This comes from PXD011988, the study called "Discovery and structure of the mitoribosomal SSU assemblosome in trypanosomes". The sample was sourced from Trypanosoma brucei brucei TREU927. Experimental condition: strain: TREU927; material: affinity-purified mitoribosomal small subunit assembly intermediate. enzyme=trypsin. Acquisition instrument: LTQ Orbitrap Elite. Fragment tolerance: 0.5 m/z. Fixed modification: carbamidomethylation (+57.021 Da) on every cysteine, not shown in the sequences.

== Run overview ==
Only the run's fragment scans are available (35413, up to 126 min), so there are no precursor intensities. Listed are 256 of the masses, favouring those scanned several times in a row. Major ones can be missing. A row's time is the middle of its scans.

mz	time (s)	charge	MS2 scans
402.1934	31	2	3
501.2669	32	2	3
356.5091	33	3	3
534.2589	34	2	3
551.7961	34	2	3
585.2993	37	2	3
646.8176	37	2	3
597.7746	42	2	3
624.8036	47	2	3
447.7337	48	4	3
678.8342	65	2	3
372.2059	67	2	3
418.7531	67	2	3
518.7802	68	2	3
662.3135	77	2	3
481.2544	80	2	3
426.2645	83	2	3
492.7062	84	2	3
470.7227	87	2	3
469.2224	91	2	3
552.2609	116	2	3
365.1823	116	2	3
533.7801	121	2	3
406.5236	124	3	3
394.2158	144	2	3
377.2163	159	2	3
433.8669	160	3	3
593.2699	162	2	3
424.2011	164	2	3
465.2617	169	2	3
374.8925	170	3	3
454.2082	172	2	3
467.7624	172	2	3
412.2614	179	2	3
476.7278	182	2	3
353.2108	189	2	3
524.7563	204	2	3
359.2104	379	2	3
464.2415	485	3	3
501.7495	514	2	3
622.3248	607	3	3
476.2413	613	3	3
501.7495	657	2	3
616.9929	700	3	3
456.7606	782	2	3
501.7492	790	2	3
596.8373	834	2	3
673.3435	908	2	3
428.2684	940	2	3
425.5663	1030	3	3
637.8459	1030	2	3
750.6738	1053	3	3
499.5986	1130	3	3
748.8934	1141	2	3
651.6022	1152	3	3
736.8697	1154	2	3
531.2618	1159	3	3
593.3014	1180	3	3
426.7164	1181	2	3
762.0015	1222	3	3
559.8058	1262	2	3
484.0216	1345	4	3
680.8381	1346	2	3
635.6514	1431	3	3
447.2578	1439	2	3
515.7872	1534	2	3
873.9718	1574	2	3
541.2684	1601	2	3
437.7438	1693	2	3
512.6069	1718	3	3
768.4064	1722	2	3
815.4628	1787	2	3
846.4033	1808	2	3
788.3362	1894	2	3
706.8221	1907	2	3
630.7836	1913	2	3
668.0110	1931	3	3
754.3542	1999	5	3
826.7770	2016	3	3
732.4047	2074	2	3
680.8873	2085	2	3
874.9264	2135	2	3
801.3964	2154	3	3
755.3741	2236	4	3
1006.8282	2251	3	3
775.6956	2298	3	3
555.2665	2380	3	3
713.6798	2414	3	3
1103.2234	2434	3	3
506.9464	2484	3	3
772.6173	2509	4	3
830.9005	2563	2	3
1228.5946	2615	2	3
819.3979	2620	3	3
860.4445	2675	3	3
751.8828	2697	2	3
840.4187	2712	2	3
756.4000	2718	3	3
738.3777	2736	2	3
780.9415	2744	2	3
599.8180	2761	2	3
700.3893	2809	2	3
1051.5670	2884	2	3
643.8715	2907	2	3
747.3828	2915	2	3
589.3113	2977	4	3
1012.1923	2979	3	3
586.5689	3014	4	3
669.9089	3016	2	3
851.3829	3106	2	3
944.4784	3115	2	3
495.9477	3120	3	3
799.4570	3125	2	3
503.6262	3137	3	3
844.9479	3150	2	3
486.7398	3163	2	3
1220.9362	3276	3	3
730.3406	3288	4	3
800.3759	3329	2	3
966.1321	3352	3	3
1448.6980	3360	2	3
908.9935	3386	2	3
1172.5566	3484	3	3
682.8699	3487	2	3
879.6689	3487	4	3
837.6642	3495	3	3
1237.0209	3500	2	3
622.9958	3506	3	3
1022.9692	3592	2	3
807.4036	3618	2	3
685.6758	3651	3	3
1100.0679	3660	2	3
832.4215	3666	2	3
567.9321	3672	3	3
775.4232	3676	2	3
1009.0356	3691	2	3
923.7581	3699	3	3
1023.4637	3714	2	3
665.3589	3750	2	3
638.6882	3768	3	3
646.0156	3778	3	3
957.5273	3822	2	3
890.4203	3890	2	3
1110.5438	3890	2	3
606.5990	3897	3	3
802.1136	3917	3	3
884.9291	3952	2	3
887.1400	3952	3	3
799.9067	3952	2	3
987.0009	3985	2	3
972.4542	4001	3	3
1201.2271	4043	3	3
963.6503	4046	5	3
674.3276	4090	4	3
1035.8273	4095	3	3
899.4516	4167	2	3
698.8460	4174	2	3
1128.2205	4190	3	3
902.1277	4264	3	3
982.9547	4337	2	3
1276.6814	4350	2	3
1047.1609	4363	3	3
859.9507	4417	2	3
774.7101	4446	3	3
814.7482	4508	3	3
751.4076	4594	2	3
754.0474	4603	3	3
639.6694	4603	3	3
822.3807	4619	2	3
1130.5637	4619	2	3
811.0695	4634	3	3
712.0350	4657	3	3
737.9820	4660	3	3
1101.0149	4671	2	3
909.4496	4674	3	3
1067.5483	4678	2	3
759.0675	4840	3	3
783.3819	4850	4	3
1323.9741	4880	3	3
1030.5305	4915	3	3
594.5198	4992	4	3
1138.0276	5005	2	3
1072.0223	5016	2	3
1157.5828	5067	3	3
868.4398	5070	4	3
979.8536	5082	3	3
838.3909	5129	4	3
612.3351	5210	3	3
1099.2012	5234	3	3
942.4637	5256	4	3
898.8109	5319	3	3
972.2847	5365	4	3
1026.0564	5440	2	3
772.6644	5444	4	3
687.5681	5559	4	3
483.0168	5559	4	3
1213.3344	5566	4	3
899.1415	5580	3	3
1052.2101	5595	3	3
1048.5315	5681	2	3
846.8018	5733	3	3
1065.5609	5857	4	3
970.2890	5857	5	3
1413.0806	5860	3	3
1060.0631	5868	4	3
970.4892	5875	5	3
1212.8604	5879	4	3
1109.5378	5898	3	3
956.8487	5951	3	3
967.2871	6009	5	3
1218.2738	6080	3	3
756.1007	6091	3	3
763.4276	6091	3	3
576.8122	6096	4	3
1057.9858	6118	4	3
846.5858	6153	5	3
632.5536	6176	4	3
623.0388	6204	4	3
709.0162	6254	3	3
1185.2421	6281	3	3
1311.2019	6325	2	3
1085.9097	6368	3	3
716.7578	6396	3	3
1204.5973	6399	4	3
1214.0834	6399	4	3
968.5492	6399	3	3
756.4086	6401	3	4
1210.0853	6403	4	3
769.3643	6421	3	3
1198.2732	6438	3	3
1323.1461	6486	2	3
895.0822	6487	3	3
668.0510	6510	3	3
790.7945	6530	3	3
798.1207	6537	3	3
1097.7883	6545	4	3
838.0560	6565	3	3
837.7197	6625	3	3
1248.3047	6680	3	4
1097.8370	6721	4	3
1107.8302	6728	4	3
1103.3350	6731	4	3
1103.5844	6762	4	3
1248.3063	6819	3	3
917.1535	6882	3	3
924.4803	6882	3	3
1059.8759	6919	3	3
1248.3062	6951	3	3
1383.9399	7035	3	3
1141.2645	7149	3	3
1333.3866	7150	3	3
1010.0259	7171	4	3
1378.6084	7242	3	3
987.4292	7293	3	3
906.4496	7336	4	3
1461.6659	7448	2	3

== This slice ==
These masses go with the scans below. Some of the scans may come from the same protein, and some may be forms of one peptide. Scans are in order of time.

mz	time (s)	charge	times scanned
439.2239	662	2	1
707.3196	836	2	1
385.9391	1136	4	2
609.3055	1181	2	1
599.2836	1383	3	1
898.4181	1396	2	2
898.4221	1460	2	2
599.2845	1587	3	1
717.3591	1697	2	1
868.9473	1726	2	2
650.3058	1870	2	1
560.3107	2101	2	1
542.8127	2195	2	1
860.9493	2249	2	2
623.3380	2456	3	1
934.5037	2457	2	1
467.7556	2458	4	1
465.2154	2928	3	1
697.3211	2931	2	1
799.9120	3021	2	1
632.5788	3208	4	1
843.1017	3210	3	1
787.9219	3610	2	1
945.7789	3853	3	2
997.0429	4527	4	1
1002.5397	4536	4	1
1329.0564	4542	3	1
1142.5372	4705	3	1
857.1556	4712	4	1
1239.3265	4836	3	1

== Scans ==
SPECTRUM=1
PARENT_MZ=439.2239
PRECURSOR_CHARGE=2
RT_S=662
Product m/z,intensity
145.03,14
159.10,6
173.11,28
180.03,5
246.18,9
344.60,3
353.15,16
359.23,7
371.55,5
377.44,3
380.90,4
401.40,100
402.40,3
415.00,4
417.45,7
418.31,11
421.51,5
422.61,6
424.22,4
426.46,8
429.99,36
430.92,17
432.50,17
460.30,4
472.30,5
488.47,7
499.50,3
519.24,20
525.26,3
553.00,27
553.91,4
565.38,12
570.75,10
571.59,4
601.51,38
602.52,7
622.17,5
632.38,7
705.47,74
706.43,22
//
Assigned peaks: 145.03: a2 | 159.10: immonium W | 173.11: b2 | 246.18: y2 | 353.15: y6²⁺ | 359.23: b3 | 418.31: y4 | 429.99: p-H2O²⁺ | 460.30: b4 | 519.24: y5 | 632.38: b6 | 705.47: y6 | 706.43: y6 iso1
Putative peptide: TAWTGDVK, probability 95%

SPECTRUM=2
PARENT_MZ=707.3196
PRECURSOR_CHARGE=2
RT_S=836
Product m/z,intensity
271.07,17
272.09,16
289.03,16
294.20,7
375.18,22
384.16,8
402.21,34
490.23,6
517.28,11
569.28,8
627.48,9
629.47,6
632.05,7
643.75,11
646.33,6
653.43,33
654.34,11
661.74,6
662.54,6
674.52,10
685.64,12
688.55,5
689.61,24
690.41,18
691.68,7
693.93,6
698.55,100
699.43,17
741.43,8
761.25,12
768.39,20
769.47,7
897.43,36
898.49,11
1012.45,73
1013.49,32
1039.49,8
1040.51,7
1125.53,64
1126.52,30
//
Assigned peaks: 271.07: b2-H2O | 289.03: b2 | 375.18: y3 | 384.16: b3-H2O | 402.21: b3 | 490.23: y4 | 517.28: b4 | 627.48: y10²⁺ | 646.33: b5 | 653.43: y5 | 654.34: y5 iso1 | 698.55: p-H2O²⁺ | 761.25: b6 | 768.39: y6 | 769.47: y6 iso1 | 897.43: y7 | 898.49: y7 iso1 | 1012.45: y8 | 1013.49: y8 iso1 | 1039.49: b8 | 1125.53: y9 | 1126.52: y9 iso1
Putative peptide: CKIDEDYDVTR, probability 99%

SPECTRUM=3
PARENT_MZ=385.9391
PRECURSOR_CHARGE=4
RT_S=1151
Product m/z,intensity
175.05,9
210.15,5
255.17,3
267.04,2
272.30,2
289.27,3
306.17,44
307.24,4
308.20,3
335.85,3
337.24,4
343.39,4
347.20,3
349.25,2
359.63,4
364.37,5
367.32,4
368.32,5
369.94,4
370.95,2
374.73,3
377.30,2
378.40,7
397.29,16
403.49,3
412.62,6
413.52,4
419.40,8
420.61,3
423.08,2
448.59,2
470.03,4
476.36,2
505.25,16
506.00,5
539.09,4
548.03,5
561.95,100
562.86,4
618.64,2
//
Assigned peaks: 175.05: y1 | 306.17: y2 | 419.40: y3 | 470.03: b5 | 505.25: b10²⁺ | 561.95: b11²⁺
Putative peptide: GGMHSSHSLDLIMR, probability 99%

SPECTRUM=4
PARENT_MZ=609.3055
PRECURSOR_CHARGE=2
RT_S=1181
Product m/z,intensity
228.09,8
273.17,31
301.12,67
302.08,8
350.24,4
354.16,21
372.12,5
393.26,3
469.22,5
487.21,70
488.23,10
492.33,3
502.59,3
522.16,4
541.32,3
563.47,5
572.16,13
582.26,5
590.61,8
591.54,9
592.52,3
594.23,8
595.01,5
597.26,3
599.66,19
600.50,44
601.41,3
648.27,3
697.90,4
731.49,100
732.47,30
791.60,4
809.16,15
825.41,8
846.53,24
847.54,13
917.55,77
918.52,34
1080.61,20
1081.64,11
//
Assigned peaks: 273.17: a2 | 301.12: b2 | 354.16: b3-H2O | 372.12: b3 | 393.26: y3 | 469.22: b4-H2O | 487.21: b4 | 488.23: b4 iso1 | 492.33: y4 | 563.47: y5 | 600.50: p-H2O²⁺ | 731.49: y7 | 732.47: y7 iso1 | 825.41: b8 | 846.53: y8 | 847.54: y8 iso1 | 917.55: y9 | 918.52: y9 iso1 | 1080.61: y10 | 1081.64: y10 iso1
Putative peptide: HYADPAAVAFR, probability 99%

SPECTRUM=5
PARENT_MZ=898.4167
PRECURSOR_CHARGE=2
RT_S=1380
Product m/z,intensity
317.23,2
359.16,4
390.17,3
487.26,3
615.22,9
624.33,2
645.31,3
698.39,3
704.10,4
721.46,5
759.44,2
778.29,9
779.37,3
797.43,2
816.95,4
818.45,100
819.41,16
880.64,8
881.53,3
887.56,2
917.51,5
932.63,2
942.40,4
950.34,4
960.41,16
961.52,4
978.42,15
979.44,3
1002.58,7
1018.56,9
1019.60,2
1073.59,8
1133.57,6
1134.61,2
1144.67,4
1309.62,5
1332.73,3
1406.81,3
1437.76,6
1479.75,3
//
Assigned peaks: 359.16: y3 | 390.17: b3 | 487.26: y4 | 624.33: y5 | 645.31: b5-H2O | 704.10: y12²⁺ | 721.46: y6 | 778.29: b6 | 779.37: b6 iso1 | 816.95: y14²⁺ | 818.45: y7 | 819.41: y7 iso1 | 917.51: y8 | 960.41: b8-H2O | 961.52: b8-H2O iso1 | 978.42: b8 | 979.44: b8 iso1 | 1018.56: y9 | 1019.60: y9 iso1 | 1133.57: y10 | 1134.61: y10 iso1 | 1309.62: b11 | 1406.81: y12 | 1437.76: b12
Putative peptide: YPESWDTVPPHQPSR, probability 90%

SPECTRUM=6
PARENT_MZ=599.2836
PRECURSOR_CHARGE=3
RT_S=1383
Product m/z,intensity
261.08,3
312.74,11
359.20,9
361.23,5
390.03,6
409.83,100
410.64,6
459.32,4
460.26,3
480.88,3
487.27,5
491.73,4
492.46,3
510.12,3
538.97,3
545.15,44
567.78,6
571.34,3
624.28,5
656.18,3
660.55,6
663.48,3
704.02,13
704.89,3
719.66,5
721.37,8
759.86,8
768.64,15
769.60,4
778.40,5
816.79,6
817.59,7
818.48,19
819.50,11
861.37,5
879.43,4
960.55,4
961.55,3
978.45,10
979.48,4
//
The same neutral mass as scan 5, at another charge and at about the same time. Recurring here: scan 5's b6, b8, y3, y4, y5, y6, y7 and y12²⁺.
Assigned peaks: 261.08: b2 | 312.74: y5²⁺ | 359.20: y3 | 361.23: y6²⁺ | 409.83: y7²⁺ | 487.27: y4 | 545.15: y14³⁺ | 624.28: y5 | 660.55: y11²⁺ | 704.02: y12²⁺ | 721.37: y6 | 768.64: y13²⁺ | 778.40: b6 | 818.48: y7 | 819.50: y7 iso1 | 861.37: b7-H2O | 879.43: b7 | 978.45: b8 | 979.48: b8 iso1
Putative peptide: YPESWDTVPPHQPSR, probability 99%

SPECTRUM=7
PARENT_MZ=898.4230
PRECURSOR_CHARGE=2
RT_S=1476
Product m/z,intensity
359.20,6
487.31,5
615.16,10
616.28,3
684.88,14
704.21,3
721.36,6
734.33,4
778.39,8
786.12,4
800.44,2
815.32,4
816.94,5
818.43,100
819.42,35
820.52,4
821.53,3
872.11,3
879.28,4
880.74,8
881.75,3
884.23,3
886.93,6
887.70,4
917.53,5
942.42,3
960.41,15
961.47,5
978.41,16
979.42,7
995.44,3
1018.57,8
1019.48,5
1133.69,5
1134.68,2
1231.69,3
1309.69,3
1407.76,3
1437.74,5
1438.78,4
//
The same neutral mass as scan 6, at another charge, but 2 min later. Recurring here: that scan's b6, b7, b8, y3, y4, y6 and y7.
Assigned peaks: 359.20: y3 | 487.31: y4 | 721.36: y6 | 778.39: b6 | 800.44: y7-H2O | 816.94: y14²⁺ | 818.43: y7 | 819.42: y7 iso1 | 879.28: b7 | 917.53: y8 | 960.41: b8-H2O | 961.47: b8-H2O iso1 | 978.41: b8 | 979.42: b8 iso1 | 1018.57: y9 | 1019.48: y9 iso1 | 1133.69: y10 | 1134.68: y10 iso1 | 1309.69: b11 | 1437.74: b12 | 1438.78: b12 iso1
Putative peptide: YPESWDTVPPHQPSR, probability 99%

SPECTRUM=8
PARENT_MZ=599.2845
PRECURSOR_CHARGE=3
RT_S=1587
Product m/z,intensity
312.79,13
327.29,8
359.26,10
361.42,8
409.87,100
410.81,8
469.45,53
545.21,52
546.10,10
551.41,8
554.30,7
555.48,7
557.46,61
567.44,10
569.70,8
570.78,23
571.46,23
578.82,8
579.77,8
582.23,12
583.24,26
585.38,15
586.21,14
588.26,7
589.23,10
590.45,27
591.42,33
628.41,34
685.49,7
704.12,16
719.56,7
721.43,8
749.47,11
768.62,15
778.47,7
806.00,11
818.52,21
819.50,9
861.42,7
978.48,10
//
Same neutral mass as scan 7, in a different charge state, but 2 min later. The peaks in common include scan 7's b6, b8, y3, y6 and y7.
Assigned peaks: 312.79: y5²⁺ | 359.26: y3 | 361.42: y6²⁺ | 409.87: y7²⁺ | 545.21: y14³⁺ | 567.44: y10²⁺ | 704.12: y12²⁺ | 719.56: b12²⁺ | 721.43: y6 | 768.62: y13²⁺ | 778.47: b6 | 818.52: y7 | 819.50: y7 iso1 | 861.42: b7-H2O | 978.48: b8
Putative peptide: YPESWDTVPPHQPSR, probability 99%

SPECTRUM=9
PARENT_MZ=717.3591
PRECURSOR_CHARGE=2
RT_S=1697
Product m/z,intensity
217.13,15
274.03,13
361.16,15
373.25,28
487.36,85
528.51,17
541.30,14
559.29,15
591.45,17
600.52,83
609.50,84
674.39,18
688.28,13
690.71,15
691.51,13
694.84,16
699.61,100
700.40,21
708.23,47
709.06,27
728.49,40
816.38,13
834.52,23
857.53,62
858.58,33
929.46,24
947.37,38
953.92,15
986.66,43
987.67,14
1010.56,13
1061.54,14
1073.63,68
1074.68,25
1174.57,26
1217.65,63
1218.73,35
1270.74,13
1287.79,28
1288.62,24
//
Assigned peaks: 217.13: b2 | 274.03: b3 | 361.16: b4 | 373.25: y3 | 487.36: y4 | 528.51: y9-H2O²⁺ | 559.29: b6-H2O | 600.52: y5 | 609.50: y11²⁺ | 688.28: b7-H2O | 708.23: p-H2O²⁺ | 728.49: y6 | 816.38: b8-H2O | 857.53: y7 | 858.58: y7 iso1 | 929.46: b9-H2O | 947.37: b9 | 986.66: y8 | 987.67: y8 iso1 | 1061.54: b10 | 1073.63: y9 | 1074.68: y9 iso1 | 1174.57: b11 | 1217.65: y11 | 1218.73: y11 iso1 | 1287.79: b12 | 1288.62: b12 iso1
Putative peptide: SEGSSEEQLNLLK, probability 99%

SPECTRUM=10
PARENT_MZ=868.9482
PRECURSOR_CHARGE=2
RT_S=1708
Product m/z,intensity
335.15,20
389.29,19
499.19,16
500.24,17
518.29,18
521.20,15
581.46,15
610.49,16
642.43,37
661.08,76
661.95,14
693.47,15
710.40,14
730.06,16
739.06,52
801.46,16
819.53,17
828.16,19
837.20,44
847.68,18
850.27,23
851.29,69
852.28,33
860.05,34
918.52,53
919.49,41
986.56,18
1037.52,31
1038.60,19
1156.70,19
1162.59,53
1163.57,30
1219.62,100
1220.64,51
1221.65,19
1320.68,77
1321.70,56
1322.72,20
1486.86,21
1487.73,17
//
Assigned peaks: 335.15: y3 | 389.29: a4 | 500.24: b5-H2O | 518.29: b5 | 521.20: y5 | 610.49: y12²⁺ | 661.08: y13²⁺ | 693.47: y7 | 710.40: y14²⁺ | 730.06: y15-H2O²⁺ | 739.06: y15²⁺ | 801.46: b8-H2O | 819.53: b8 | 860.05: p-H2O²⁺ | 918.52: y9 | 1162.59: y11 | 1163.57: y11 iso1 | 1219.62: y12 | 1220.64: y12 iso1 | 1320.68: y13 | 1321.70: y13 iso1
Putative peptide: FIGVTGPM[+15.9949]PQATSVSTK, probability 99%

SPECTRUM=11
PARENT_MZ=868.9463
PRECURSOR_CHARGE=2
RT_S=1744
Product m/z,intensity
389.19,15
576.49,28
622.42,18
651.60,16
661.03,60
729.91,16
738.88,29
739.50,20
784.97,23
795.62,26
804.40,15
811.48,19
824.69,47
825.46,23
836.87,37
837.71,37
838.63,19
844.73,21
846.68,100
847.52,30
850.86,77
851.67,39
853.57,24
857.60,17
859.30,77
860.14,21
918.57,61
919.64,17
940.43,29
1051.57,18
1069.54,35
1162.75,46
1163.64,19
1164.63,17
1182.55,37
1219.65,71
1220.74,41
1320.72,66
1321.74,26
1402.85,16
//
Same precursor as scan 10. Shared peaks include that scan's y9, y11, y12, y13, y13²⁺ and y15²⁺.
Assigned peaks: 389.19: a4 | 622.42: y6 | 661.03: y13²⁺ | 729.91: y15-H2O²⁺ | 738.88: y15²⁺ | 795.62: y16²⁺ | 804.40: y8-NH3 | 918.57: y9 | 919.64: y9 iso1 | 1162.75: y11 | 1163.64: y11 iso1 | 1219.65: y12 | 1220.74: y12 iso1 | 1320.72: y13 | 1321.74: y13 iso1 | 1402.85: b14
Putative peptide: FIGVTGPM[+15.9949]PQATSVSTK, probability 99%

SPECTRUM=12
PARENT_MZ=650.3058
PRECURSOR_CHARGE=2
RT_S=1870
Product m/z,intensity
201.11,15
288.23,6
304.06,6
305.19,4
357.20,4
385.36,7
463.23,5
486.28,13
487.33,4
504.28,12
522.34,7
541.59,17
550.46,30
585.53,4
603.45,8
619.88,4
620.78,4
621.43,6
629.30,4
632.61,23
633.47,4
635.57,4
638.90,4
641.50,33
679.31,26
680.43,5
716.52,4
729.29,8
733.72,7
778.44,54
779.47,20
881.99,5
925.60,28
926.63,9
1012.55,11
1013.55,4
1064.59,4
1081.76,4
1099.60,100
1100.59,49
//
Assigned peaks: no ion series assigned
Putative peptide: unassigned

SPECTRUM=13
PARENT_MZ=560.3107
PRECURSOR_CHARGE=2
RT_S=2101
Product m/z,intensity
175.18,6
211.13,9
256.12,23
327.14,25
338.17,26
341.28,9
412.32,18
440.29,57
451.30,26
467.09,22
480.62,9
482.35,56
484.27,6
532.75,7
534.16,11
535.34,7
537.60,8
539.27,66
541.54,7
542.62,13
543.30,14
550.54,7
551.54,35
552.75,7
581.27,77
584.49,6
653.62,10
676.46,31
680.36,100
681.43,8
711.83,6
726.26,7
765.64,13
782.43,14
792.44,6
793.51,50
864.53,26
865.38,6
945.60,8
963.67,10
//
Assigned peaks: 175.18: y1 | 256.12: b3 | 327.14: b4 | 338.17: y2 | 412.32: a5 | 440.29: b5 | 467.09: y3 | 482.35: y8²⁺ | 539.27: b6 | 551.54: p-H2O²⁺ | 581.27: y4 | 653.62: b7 | 680.36: y5 | 681.43: y5 iso1 | 782.43: b8 | 793.51: y6 | 864.53: y7 | 865.38: y7 iso1 | 945.60: b9 | 963.67: y8
Putative peptide: GVVALVNEYR, probability 99%

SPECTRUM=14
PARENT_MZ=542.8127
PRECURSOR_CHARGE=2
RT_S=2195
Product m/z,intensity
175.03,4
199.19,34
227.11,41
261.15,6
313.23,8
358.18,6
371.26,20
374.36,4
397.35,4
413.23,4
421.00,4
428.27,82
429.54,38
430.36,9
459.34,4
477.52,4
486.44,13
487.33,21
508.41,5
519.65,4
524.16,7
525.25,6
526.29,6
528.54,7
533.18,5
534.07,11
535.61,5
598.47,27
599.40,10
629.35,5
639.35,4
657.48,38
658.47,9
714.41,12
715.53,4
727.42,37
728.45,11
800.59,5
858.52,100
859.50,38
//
Assigned peaks: 175.03: y1 | 199.19: a2 | 227.11: b2 | 358.18: b3 | 371.26: y3 | 428.27: y4 | 429.54: y8²⁺ | 459.34: a4 | 486.44: y9²⁺ | 487.33: b4 | 526.29: b5-H2O | 534.07: p-H2O²⁺ | 598.47: y6 | 599.40: y6 iso1 | 629.35: a6 | 639.35: b6-H2O | 657.48: b6 | 658.47: b6 iso1 | 714.41: b7 | 715.53: b7 iso1 | 727.42: y7 | 728.45: y7 iso1 | 858.52: y8 | 859.50: y8 iso1
Putative peptide: ILMEGLGPVR, probability 99%

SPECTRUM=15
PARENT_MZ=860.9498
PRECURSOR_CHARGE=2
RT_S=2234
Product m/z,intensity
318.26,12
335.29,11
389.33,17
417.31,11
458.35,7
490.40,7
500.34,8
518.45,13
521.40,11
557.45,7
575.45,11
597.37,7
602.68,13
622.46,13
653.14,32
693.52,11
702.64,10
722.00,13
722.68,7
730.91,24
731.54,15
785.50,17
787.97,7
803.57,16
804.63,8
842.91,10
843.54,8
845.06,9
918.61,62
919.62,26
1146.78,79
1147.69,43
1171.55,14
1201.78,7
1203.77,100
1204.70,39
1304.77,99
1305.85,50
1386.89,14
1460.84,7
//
Relative to scan 11, this peptide measures about 15.99 Da lighter. Recurring here: scan 11's y6 and y9. Shifted by that mass, divided by the ion's charge: scan 11's b14 to 1386.89, y11 to 1146.78, y12 to 1203.77, y13 to 1304.77, y13²⁺ to 653.14.
Assigned peaks: 318.26: b3 | 335.29: y3 | 389.33: a4 | 417.31: b4 or y4-NH3 | 490.40: a5 | 500.34: b5-H2O | 518.45: b5 | 521.40: y5 | 557.45: b6-H2O | 575.45: b6 | 602.68: y12²⁺ | 622.46: y6 | 653.14: y13²⁺ | 693.52: y7 | 702.64: y14²⁺ | 722.00: y15-H2O²⁺ | 730.91: y15²⁺ | 785.50: b8-H2O | 803.57: b8 | 804.63: b8 iso1 | 918.61: y9 | 919.62: y9 iso1 | 1146.78: y11 | 1147.69: y11 iso1 | 1203.77: y12 | 1204.70: y12 iso1 | 1304.77: y13 | 1305.85: y13 iso1 | 1386.89: b14 | 1460.84: y15
Putative peptide: FIGVTGPMPQATSVSTK, probability 99%

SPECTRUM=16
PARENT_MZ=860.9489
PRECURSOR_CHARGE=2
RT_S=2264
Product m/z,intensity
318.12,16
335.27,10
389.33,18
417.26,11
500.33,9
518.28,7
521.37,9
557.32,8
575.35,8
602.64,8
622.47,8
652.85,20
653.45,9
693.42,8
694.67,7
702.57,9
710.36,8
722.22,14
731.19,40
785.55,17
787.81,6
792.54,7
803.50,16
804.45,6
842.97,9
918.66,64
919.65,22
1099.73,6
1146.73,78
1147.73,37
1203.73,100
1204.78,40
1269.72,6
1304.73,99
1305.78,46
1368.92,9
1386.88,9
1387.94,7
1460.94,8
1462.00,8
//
The same precursor as scan 15. Shared peaks include that scan's y11, y12, y12²⁺, y13, y13²⁺, y14²⁺, y15 and y15²⁺.
Assigned peaks: 318.12: b3 | 335.27: y3 | 389.33: a4 | 417.26: b4 | 500.33: b5-H2O | 518.28: b5 | 521.37: y5 | 557.32: b6-H2O | 575.35: b6 | 602.64: y12²⁺ | 622.47: y6 | 652.85: y13²⁺ | 693.42: y7 | 702.57: y14²⁺ | 722.22: y15-H2O²⁺ | 731.19: y15²⁺ | 785.55: b8-H2O | 787.81: y16²⁺ | 803.50: b8 | 918.66: y9 | 919.65: y9 iso1 | 1099.73: b11 | 1146.73: y11 | 1147.73: y11 iso1 | 1203.73: y12 | 1204.78: y12 iso1 | 1269.72: b13-H2O | 1304.73: y13 | 1305.78: y13 iso1 | 1368.92: b14-H2O | 1386.88: b14 | 1387.94: b14 iso1 | 1460.94: y15 | 1462.00: y15 iso1
Putative peptide: FIGVTGPMPQATSVSTK, probability 99%

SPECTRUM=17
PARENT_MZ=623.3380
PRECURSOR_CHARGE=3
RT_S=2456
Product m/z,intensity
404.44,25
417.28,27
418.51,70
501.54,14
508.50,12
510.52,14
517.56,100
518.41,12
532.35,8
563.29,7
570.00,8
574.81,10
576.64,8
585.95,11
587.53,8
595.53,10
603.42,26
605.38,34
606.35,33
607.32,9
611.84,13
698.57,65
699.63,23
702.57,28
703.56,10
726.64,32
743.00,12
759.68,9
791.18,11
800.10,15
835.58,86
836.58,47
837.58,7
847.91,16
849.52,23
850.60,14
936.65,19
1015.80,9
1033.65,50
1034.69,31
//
Assigned peaks: 417.28: y3 | 418.51: b7²⁺ | 501.54: b9-H2O²⁺ | 508.50: y9-H2O²⁺ | 510.52: b9²⁺ | 517.56: y9²⁺ | 532.35: y4 | 585.95: y10²⁺ or y15³⁺ | 603.42: y5 | 698.57: b6 | 699.63: b6 iso1 | 702.57: y6 | 703.56: y6 iso1 | 726.64: b13²⁺ | 791.18: y14-H2O²⁺ | 800.10: y14²⁺ | 835.58: b7 | 836.58: b7 iso1 | 847.91: b15²⁺ | 849.52: y7 | 850.60: y7 iso1 | 936.65: y8 | 1033.65: y9 | 1034.69: y9 iso1
Putative peptide: LRDSLLHPSFVADLER, probability 99%

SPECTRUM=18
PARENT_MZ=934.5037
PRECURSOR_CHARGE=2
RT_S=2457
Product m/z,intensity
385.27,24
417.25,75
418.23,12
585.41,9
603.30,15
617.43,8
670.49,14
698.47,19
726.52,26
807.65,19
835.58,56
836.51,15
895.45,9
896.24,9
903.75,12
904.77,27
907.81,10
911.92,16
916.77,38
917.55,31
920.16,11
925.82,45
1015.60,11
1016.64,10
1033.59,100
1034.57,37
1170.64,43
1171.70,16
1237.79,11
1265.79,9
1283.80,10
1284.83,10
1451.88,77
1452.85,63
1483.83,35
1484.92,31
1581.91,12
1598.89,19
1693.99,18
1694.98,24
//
Same neutral mass as scan 17, at another charge and at about the same time. The peaks in common include that scan's b6, b7, b13²⁺, y3, y5 and y9.
Assigned peaks: 385.27: b3 | 417.25: y3 | 418.23: y3 iso1 | 585.41: b5 | 603.30: y5 | 670.49: a6 | 698.47: b6 | 726.52: b13²⁺ | 807.65: a7 | 835.58: b7 | 836.51: b7 iso1 | 925.82: p-H2O²⁺ | 1015.60: y9-H2O | 1033.59: y9 | 1034.57: y9 iso1 | 1170.64: y10 | 1171.70: y10 iso1 | 1237.79: a11 | 1265.79: b11 | 1283.80: y11 | 1284.83: y11 iso1 | 1451.88: b13 | 1452.85: b13 iso1 | 1483.83: y13 | 1484.92: y13 iso1 | 1581.91: y14-NH3 | 1598.89: y14 | 1693.99: b15
Putative peptide: LRDSLLHPSFVADLER, probability 99%

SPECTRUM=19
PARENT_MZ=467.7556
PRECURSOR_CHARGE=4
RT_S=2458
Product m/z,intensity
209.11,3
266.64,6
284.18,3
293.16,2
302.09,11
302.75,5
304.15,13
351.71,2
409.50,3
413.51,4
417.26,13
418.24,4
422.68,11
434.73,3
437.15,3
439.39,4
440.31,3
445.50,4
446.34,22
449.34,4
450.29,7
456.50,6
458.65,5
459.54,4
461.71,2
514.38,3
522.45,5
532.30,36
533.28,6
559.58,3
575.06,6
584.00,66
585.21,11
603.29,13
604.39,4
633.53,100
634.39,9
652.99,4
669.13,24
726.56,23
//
Same neutral mass as scan 18, in a different charge state and at about the same time. Recurring here: scan 18's b13²⁺, y3 and y5.
Assigned peaks: 209.11: y3²⁺ | 266.64: y4²⁺ | 302.09: y5²⁺ | 304.15: y2 | 351.71: y6²⁺ | 417.26: y3 | 422.68: b11³⁺ or y11-H2O³⁺ | 446.34: b12³⁺ | 532.30: y4 | 533.28: y4 iso1 | 584.00: b10²⁺ | 603.29: y5 | 604.39: y5 iso1 | 633.53: b11²⁺ | 669.13: b12²⁺ | 726.56: b13²⁺
Putative peptide: LRDSLLHPSFVADLER, probability 99%

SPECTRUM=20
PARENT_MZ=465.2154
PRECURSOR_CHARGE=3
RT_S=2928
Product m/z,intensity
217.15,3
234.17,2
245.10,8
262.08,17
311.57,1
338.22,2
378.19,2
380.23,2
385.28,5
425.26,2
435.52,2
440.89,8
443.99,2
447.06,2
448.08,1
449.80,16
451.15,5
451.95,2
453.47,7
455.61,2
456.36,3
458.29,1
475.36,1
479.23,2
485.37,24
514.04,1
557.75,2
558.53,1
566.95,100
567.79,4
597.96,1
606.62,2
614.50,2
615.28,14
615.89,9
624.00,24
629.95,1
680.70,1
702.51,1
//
Assigned peaks: 245.10: b2-NH3 | 262.08: b2 | 385.28: y5²⁺ | 425.26: b3 | 440.89: y6-H2O²⁺ | 449.80: y6²⁺ | 479.23: b4-NH3 | 485.37: y7²⁺ | 566.95: y8²⁺ | 615.28: y9-NH3²⁺ or y9-H2O²⁺ | 624.00: y9²⁺
Putative peptide: FNYAEFFHYR, probability 99%

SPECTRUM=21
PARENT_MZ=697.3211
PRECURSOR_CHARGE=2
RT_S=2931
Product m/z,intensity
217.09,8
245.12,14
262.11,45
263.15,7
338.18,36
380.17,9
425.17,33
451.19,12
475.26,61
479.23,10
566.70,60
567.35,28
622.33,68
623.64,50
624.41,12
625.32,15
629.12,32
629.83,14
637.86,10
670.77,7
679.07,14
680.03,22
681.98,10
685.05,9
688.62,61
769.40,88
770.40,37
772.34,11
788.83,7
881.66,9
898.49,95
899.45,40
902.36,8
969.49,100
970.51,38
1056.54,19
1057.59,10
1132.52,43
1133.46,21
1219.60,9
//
The same neutral mass as scan 20, in a different charge state and at about the same time. Shared peaks include scan 20's b2, b3, y8²⁺ and y9²⁺.
Assigned peaks: 245.12: b2-NH3 | 262.11: b2 | 338.18: y2 | 425.17: b3 | 475.26: y3 | 479.23: b4-NH3 | 566.70: y8²⁺ | 622.33: y4 | 623.64: y9²⁺ | 625.32: b5 | 688.62: p-H2O²⁺ | 769.40: y5 | 770.40: y5 iso1 | 772.34: b6 | 898.49: y6 | 899.45: y6 iso1 | 902.36: b7-NH3 | 969.49: y7 | 970.51: y7 iso1 | 1056.54: b8 | 1057.59: b8 iso1 | 1132.52: y8 | 1133.46: y8 iso1 | 1219.60: b9
Putative peptide: FNYAEFFHYR, probability 99%

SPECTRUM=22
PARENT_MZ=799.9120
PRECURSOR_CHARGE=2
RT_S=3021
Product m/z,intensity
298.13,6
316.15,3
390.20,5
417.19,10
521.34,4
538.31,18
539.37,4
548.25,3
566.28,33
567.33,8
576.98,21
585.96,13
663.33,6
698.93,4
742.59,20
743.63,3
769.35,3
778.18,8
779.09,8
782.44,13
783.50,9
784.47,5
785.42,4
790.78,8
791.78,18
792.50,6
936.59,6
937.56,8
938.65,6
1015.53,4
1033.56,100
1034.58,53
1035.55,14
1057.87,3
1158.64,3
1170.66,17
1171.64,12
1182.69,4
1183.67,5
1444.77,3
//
Compared with scan 17, the neutral mass is about 269.18 Da lighter. The peaks in common include scan 17's y3, y8 and y9. Shifted by that mass: scan 17's b7 to 566.28 (b5 here).
Assigned peaks: 298.13: b3-H2O | 316.15: b3 | 417.19: y3 | 538.31: a5 | 548.25: b5-H2O | 566.28: b5 | 567.33: b5 iso1 | 576.98: y10-H2O²⁺ | 585.96: y10²⁺ | 663.33: b6 | 698.93: y12²⁺ | 742.59: y13²⁺ | 790.78: p-H2O²⁺ | 791.78: p-NH3²⁺ | 936.59: y8 | 1015.53: y9-H2O | 1033.56: y9 | 1034.58: y9 iso1 | 1170.66: y10 | 1171.64: y10 iso1 | 1182.69: b11
Putative peptide: DSLLHPSFVADLER, probability 99%

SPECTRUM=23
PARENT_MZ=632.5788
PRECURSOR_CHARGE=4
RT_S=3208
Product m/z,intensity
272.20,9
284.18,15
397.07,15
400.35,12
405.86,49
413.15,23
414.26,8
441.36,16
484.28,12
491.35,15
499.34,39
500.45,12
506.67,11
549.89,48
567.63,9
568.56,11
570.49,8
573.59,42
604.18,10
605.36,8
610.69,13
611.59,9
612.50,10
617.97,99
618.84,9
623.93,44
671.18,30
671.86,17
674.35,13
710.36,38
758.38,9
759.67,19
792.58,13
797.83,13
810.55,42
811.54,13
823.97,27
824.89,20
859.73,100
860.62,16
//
Assigned peaks: 272.20: y2 | 400.35: y3 | 405.86: y7²⁺ | 441.36: y8²⁺ | 499.34: y4 or b4 | 549.89: b14³⁺ | 568.56: b10²⁺ | 573.59: b15³⁺ | 612.50: y5 | 617.97: b11²⁺ | 710.36: b19³⁺ | 759.67: b13²⁺ | 792.58: y7-H2O | 810.55: y7 | 811.54: y7 iso1 | 859.73: b15²⁺
Putative peptide: HTIFPHMEAAVPWEAPTLVQPR, probability 99%

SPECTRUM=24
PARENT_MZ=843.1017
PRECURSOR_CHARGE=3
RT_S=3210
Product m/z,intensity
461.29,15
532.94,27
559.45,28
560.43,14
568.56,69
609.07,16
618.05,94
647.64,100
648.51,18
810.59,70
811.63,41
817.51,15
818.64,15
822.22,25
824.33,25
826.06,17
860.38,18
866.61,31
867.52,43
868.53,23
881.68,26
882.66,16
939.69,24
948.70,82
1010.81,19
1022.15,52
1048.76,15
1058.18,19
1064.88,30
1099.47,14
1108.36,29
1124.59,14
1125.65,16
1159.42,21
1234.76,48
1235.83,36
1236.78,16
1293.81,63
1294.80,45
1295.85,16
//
The same neutral mass as scan 23, in a different charge state and at about the same time. The peaks in common include that scan's b10²⁺, b11²⁺ and y7.
Assigned peaks: 532.94: b9²⁺ | 568.56: b10²⁺ | 609.07: b11-H2O²⁺ | 618.05: b11²⁺ | 647.64: y11²⁺ | 810.59: y7 | 811.63: y7 iso1 | 824.33: b14²⁺ or y15-NH3²⁺ | 881.68: y8 | 882.66: y8 iso1 | 1010.81: y9 | 1064.88: b19²⁺ | 1234.76: b11 | 1235.83: b11 iso1 | 1293.81: y11 | 1294.80: y11 iso1
Putative peptide: HTIFPHMEAAVPWEAPTLVQPR, probability 90%

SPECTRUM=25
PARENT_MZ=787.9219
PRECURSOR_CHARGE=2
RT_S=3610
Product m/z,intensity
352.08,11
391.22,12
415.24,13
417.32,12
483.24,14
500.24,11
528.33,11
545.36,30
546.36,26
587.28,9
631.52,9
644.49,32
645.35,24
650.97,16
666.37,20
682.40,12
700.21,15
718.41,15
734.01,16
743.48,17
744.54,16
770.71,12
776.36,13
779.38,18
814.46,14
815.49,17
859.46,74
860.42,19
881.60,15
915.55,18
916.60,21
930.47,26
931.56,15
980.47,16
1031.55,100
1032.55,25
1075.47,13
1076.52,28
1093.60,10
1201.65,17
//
Assigned peaks: 417.32: y3 | 500.24: b4 | 528.33: y4-NH3 | 545.36: y4 | 631.52: y10²⁺ | 644.49: y5 | 743.48: y6 | 814.46: y7 or b7-H2O | 915.55: y8 | 1075.47: y9
Putative peptide: LLSWCTAVVQLER, probability 99%

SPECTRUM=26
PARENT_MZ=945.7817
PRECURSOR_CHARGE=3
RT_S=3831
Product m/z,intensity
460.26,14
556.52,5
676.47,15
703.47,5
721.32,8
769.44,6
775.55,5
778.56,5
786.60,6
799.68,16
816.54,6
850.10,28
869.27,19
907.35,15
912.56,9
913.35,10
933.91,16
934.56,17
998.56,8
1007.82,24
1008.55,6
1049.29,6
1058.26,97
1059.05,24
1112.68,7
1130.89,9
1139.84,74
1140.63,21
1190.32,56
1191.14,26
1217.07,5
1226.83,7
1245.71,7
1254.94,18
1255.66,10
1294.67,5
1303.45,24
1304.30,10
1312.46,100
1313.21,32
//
Assigned peaks: 460.26: y4 | 556.52: y10²⁺ | 676.47: y6 | 703.47: b6-H2O | 721.32: b6 | 775.55: y7 | 799.68: y14²⁺ | 850.10: y15²⁺ | 912.56: y8 | 998.56: y17-H2O²⁺ | 1007.82: y17²⁺ | 1049.29: y18-H2O²⁺ | 1058.26: y18²⁺ | 1139.84: y19²⁺ | 1190.32: y20²⁺ | 1226.83: y11 | 1245.71: y21-H2O²⁺ | 1254.94: y21²⁺ | 1312.46: y22²⁺
Putative peptide: VLDETYTEWTEELDQAHVTDAITR, probability 99%

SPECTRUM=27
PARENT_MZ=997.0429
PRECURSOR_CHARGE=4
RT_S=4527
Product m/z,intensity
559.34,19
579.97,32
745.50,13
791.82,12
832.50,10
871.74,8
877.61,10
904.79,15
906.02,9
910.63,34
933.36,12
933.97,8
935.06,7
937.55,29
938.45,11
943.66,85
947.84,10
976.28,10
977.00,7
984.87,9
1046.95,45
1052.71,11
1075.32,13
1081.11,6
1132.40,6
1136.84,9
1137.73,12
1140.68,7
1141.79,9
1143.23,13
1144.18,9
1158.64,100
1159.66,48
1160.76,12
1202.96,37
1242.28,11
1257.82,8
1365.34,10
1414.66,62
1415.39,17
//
Assigned peaks: 559.34: y5 | 579.97: y11²⁺ | 745.50: y6 | 832.50: y7 | 910.63: b24³⁺ | 933.36: y8 or b16²⁺ | 943.66: b25³⁺ | 947.84: y18²⁺ | 1046.95: b18²⁺ | 1081.11: b30³⁺ | 1140.68: y11-H2O | 1143.23: b20-H2O²⁺ or b31³⁺ | 1158.64: y11 | 1159.66: y11 iso1 | 1202.96: b21²⁺ | 1242.28: b22-H2O²⁺ or b34³⁺ | 1257.82: y12 | 1414.66: b25²⁺
Putative peptide: LRIEPTAKPELLQFIDNLPNTPQVVPGATSWPTVSR, probability 90%

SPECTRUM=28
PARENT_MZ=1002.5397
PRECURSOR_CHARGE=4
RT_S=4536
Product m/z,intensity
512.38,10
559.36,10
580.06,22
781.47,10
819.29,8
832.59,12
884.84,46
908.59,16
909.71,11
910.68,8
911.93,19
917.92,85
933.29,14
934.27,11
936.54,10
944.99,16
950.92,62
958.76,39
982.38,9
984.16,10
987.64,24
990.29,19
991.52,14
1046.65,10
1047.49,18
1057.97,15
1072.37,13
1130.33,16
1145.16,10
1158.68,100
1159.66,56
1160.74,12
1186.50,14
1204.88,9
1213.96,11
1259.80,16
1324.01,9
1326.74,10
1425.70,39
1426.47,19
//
Assigned peaks: no ion series assigned
Putative peptide: none found

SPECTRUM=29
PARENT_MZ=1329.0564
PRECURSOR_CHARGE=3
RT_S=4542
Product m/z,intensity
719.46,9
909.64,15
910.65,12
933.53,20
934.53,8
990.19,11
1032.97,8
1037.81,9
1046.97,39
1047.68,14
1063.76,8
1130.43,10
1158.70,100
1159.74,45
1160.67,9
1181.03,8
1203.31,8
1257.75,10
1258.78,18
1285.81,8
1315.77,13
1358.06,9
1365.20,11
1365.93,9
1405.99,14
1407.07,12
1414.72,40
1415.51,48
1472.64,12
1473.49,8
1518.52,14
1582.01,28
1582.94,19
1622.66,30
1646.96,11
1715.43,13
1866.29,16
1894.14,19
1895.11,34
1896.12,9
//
Same neutral mass as scan 27, in a different charge state and at about the same time. Recurring here: that scan's b18²⁺, b25²⁺, y11 and y12.
Assigned peaks: 909.64: b8 | 933.53: y8 | 934.53: y8 iso1 | 990.19: b17²⁺ | 1037.81: b18-H2O²⁺ | 1046.97: b18²⁺ | 1158.70: y11 | 1159.74: y11 iso1 | 1257.75: y12 | 1365.20: b24²⁺ | 1414.72: b25²⁺ | 1582.01: y15 | 1582.94: y15 iso1 | 1894.14: y18
Putative peptide: LRIEPTAKPELLQFIDNLPNTPQVVPGATSWPTVSR, probability 60%

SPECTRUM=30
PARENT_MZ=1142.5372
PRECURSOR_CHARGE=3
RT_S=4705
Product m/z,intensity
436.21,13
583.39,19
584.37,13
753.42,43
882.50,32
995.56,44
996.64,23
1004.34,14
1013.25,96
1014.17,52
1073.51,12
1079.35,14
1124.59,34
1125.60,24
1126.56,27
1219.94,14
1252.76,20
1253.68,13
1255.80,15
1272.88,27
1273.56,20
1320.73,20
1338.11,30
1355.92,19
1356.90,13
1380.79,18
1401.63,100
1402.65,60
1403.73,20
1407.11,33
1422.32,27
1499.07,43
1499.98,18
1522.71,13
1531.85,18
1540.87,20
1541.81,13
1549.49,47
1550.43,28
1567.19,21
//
Assigned peaks: 436.21: y4 | 583.39: y5 | 753.42: y7 | 882.50: y8 | 995.56: y9 | 996.64: y9 iso1 | 1013.25: y18²⁺ | 1124.59: y10 | 1125.60: y10 iso1 | 1126.56: b11 | 1252.76: y11 | 1253.68: y11 iso1 | 1272.88: b23²⁺ | 1273.56: b12 | 1355.92: y24²⁺ | 1380.79: y12 | 1401.63: b13 | 1402.65: b13 iso1 | 1422.32: b26²⁺ | 1499.07: y27²⁺ | 1549.49: y28²⁺ | 1567.19: b29²⁺
Putative peptide: NDVTGQTAMAHFQPTTSEEQQELEGLFAAFK, probability 99%

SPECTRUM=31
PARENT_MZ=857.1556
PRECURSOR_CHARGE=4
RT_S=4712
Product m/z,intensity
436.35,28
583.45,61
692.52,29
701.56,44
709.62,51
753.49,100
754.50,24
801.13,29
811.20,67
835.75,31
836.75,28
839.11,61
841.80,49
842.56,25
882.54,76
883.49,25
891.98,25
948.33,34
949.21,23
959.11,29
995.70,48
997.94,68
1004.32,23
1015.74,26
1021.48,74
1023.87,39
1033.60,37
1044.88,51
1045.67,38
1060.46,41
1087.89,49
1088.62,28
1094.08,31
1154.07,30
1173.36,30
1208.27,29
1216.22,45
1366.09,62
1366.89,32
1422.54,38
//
Same neutral mass as scan 30, in a different charge state and at about the same time. The peaks in common include scan 30's b26²⁺, y4, y5, y7, y8 and y9.
Assigned peaks: 436.35: y4 | 583.45: y5 | 692.52: b13-H2O²⁺ | 701.56: b13²⁺ | 753.49: y7 | 754.50: y7 iso1 | 882.54: y8 | 883.49: y8 iso1 | 959.11: b18²⁺ | 995.70: y9 | 1004.32: y18-H2O²⁺ | 1023.87: b19²⁺ | 1033.60: y28³⁺ | 1087.89: b20²⁺ | 1216.22: b22²⁺ | 1366.09: b25²⁺ | 1422.54: b26²⁺
Putative peptide: NDVTGQTAMAHFQPTTSEEQQELEGLFAAFK, probability 90%

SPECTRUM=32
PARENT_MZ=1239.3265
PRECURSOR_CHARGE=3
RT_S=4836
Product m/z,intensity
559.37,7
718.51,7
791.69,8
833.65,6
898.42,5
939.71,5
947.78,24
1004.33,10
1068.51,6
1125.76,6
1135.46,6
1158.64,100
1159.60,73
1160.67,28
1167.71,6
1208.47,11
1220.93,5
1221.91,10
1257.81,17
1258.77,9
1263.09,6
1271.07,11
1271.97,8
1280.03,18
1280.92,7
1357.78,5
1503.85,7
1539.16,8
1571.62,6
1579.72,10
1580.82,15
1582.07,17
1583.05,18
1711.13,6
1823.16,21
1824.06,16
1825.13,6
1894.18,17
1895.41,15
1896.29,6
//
Against scan 27, this peptide measures about 269.18 Da lighter. The peaks in common include that scan's y5, y11, y12 and y18²⁺. Moved by the same mass, divided by the ion's charge: scan 27's b21²⁺ to 1068.51 (b19²⁺ here), b25²⁺ to 1280.03 (b23²⁺ here).
Assigned peaks: 559.37: y5 | 791.69: y15²⁺ | 947.78: y18²⁺ | 1004.33: y19²⁺ | 1068.51: b19²⁺ | 1158.64: y11 | 1159.60: y11 iso1 | 1220.93: b11 | 1257.81: y12 | 1258.77: y12 iso1 | 1271.07: b23-H2O²⁺ | 1280.03: b23²⁺ | 1539.16: y28²⁺ | 1579.72: b29²⁺ | 1582.07: y15 | 1583.05: y15 iso1 | 1823.16: b16 | 1824.06: b16 iso1 | 1894.18: y18
Putative peptide: IEPTAKPELLQFIDNLPNTPQVVPGATSWPTVSR, probability 60%

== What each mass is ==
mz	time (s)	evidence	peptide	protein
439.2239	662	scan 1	TAWTGDVK	Tb04.2L9.800
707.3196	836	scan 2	CKIDEDYDVTR	Tb04.2L9.800
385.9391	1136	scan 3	GGMHSSHSLDLIMR	Tb07.21H15.390
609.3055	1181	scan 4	HYADPAAVAFR	Tb04.2L9.800
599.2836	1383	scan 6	YPESWDTVPPHQPSR	Tb07.21H15.390
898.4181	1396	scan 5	YPESWDTVPPHQPSR	Tb07.21H15.390
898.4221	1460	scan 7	YPESWDTVPPHQPSR	Tb07.21H15.390
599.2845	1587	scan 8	YPESWDTVPPHQPSR	Tb07.21H15.390
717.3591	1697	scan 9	SEGSSEEQLNLLK	Tb04.2L9.800
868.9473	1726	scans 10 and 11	FIGVTGPM[+15.9949]PQATSVSTK	Tb07.21H15.390
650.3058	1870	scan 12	unknown	-
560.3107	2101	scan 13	GVVALVNEYR	Tb04.2L9.800
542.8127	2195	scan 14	ILMEGLGPVR	Tb04.2L9.800
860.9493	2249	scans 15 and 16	FIGVTGPMPQATSVSTK	Tb07.21H15.390
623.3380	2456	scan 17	LRDSLLHPSFVADLER	Tb04.2L9.800
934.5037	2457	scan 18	LRDSLLHPSFVADLER	Tb04.2L9.800
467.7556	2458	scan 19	LRDSLLHPSFVADLER	Tb04.2L9.800
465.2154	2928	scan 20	FNYAEFFHYR	Tb04.2L9.800
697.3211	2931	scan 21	FNYAEFFHYR	Tb04.2L9.800
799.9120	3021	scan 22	DSLLHPSFVADLER	Tb04.2L9.800
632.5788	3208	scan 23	HTIFPHMEAAVPWEAPTLVQPR	Tb04.2L9.800
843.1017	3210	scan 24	HTIFPHMEAAVPWEAPTLVQPR	Tb04.2L9.800
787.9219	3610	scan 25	LLSWCTAVVQLER	Tb04.2L9.800
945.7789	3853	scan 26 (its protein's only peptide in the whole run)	VLDETYTEWTEELDQAHVTDAITR	Tb04.26G5.190 (rests on one peptide)
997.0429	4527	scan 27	LRIEPTAKPELLQFIDNLPNTPQVVPGATSWPTVSR	Tb04.2L9.800
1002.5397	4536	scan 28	unknown	-
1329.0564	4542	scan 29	LRIEPTAKPELLQFIDNLPNTPQVVPGATSWPTVSR (uncertain)	Tb04.2L9.800, if the peptide is right
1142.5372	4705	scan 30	NDVTGQTAMAHFQPTTSEEQQELEGLFAAFK	Tb04.2L9.800
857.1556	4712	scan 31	NDVTGQTAMAHFQPTTSEEQQELEGLFAAFK	Tb04.2L9.800
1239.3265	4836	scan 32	IEPTAKPELLQFIDNLPNTPQVVPGATSWPTVSR (uncertain)	Tb04.2L9.800, if the peptide is right

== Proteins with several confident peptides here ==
- Scans 1, 2, 4, 9, 13, 14, 17, 18, 19, 20, 21, 22, 23, 24, 25, 27, 30 and 31: 13 peptides of Uncharacterized protein (Tb04.2L9.800, Q581S8). These scans cover residues 59-71, 173-203, 207-298, 323-333, 388-400, 410-420, 428-437 and 448-457 of its 970 residues. Scans 29 and 32 may belong here too.
- Scans 3, 5, 6, 7, 8, 10, 11, 15 and 16: 3 peptides of Uncharacterized protein (Tb07.21H15.390, Q57XS1). These scans cover residues 74-87, 107-123 and 137-151 of its 154 residues.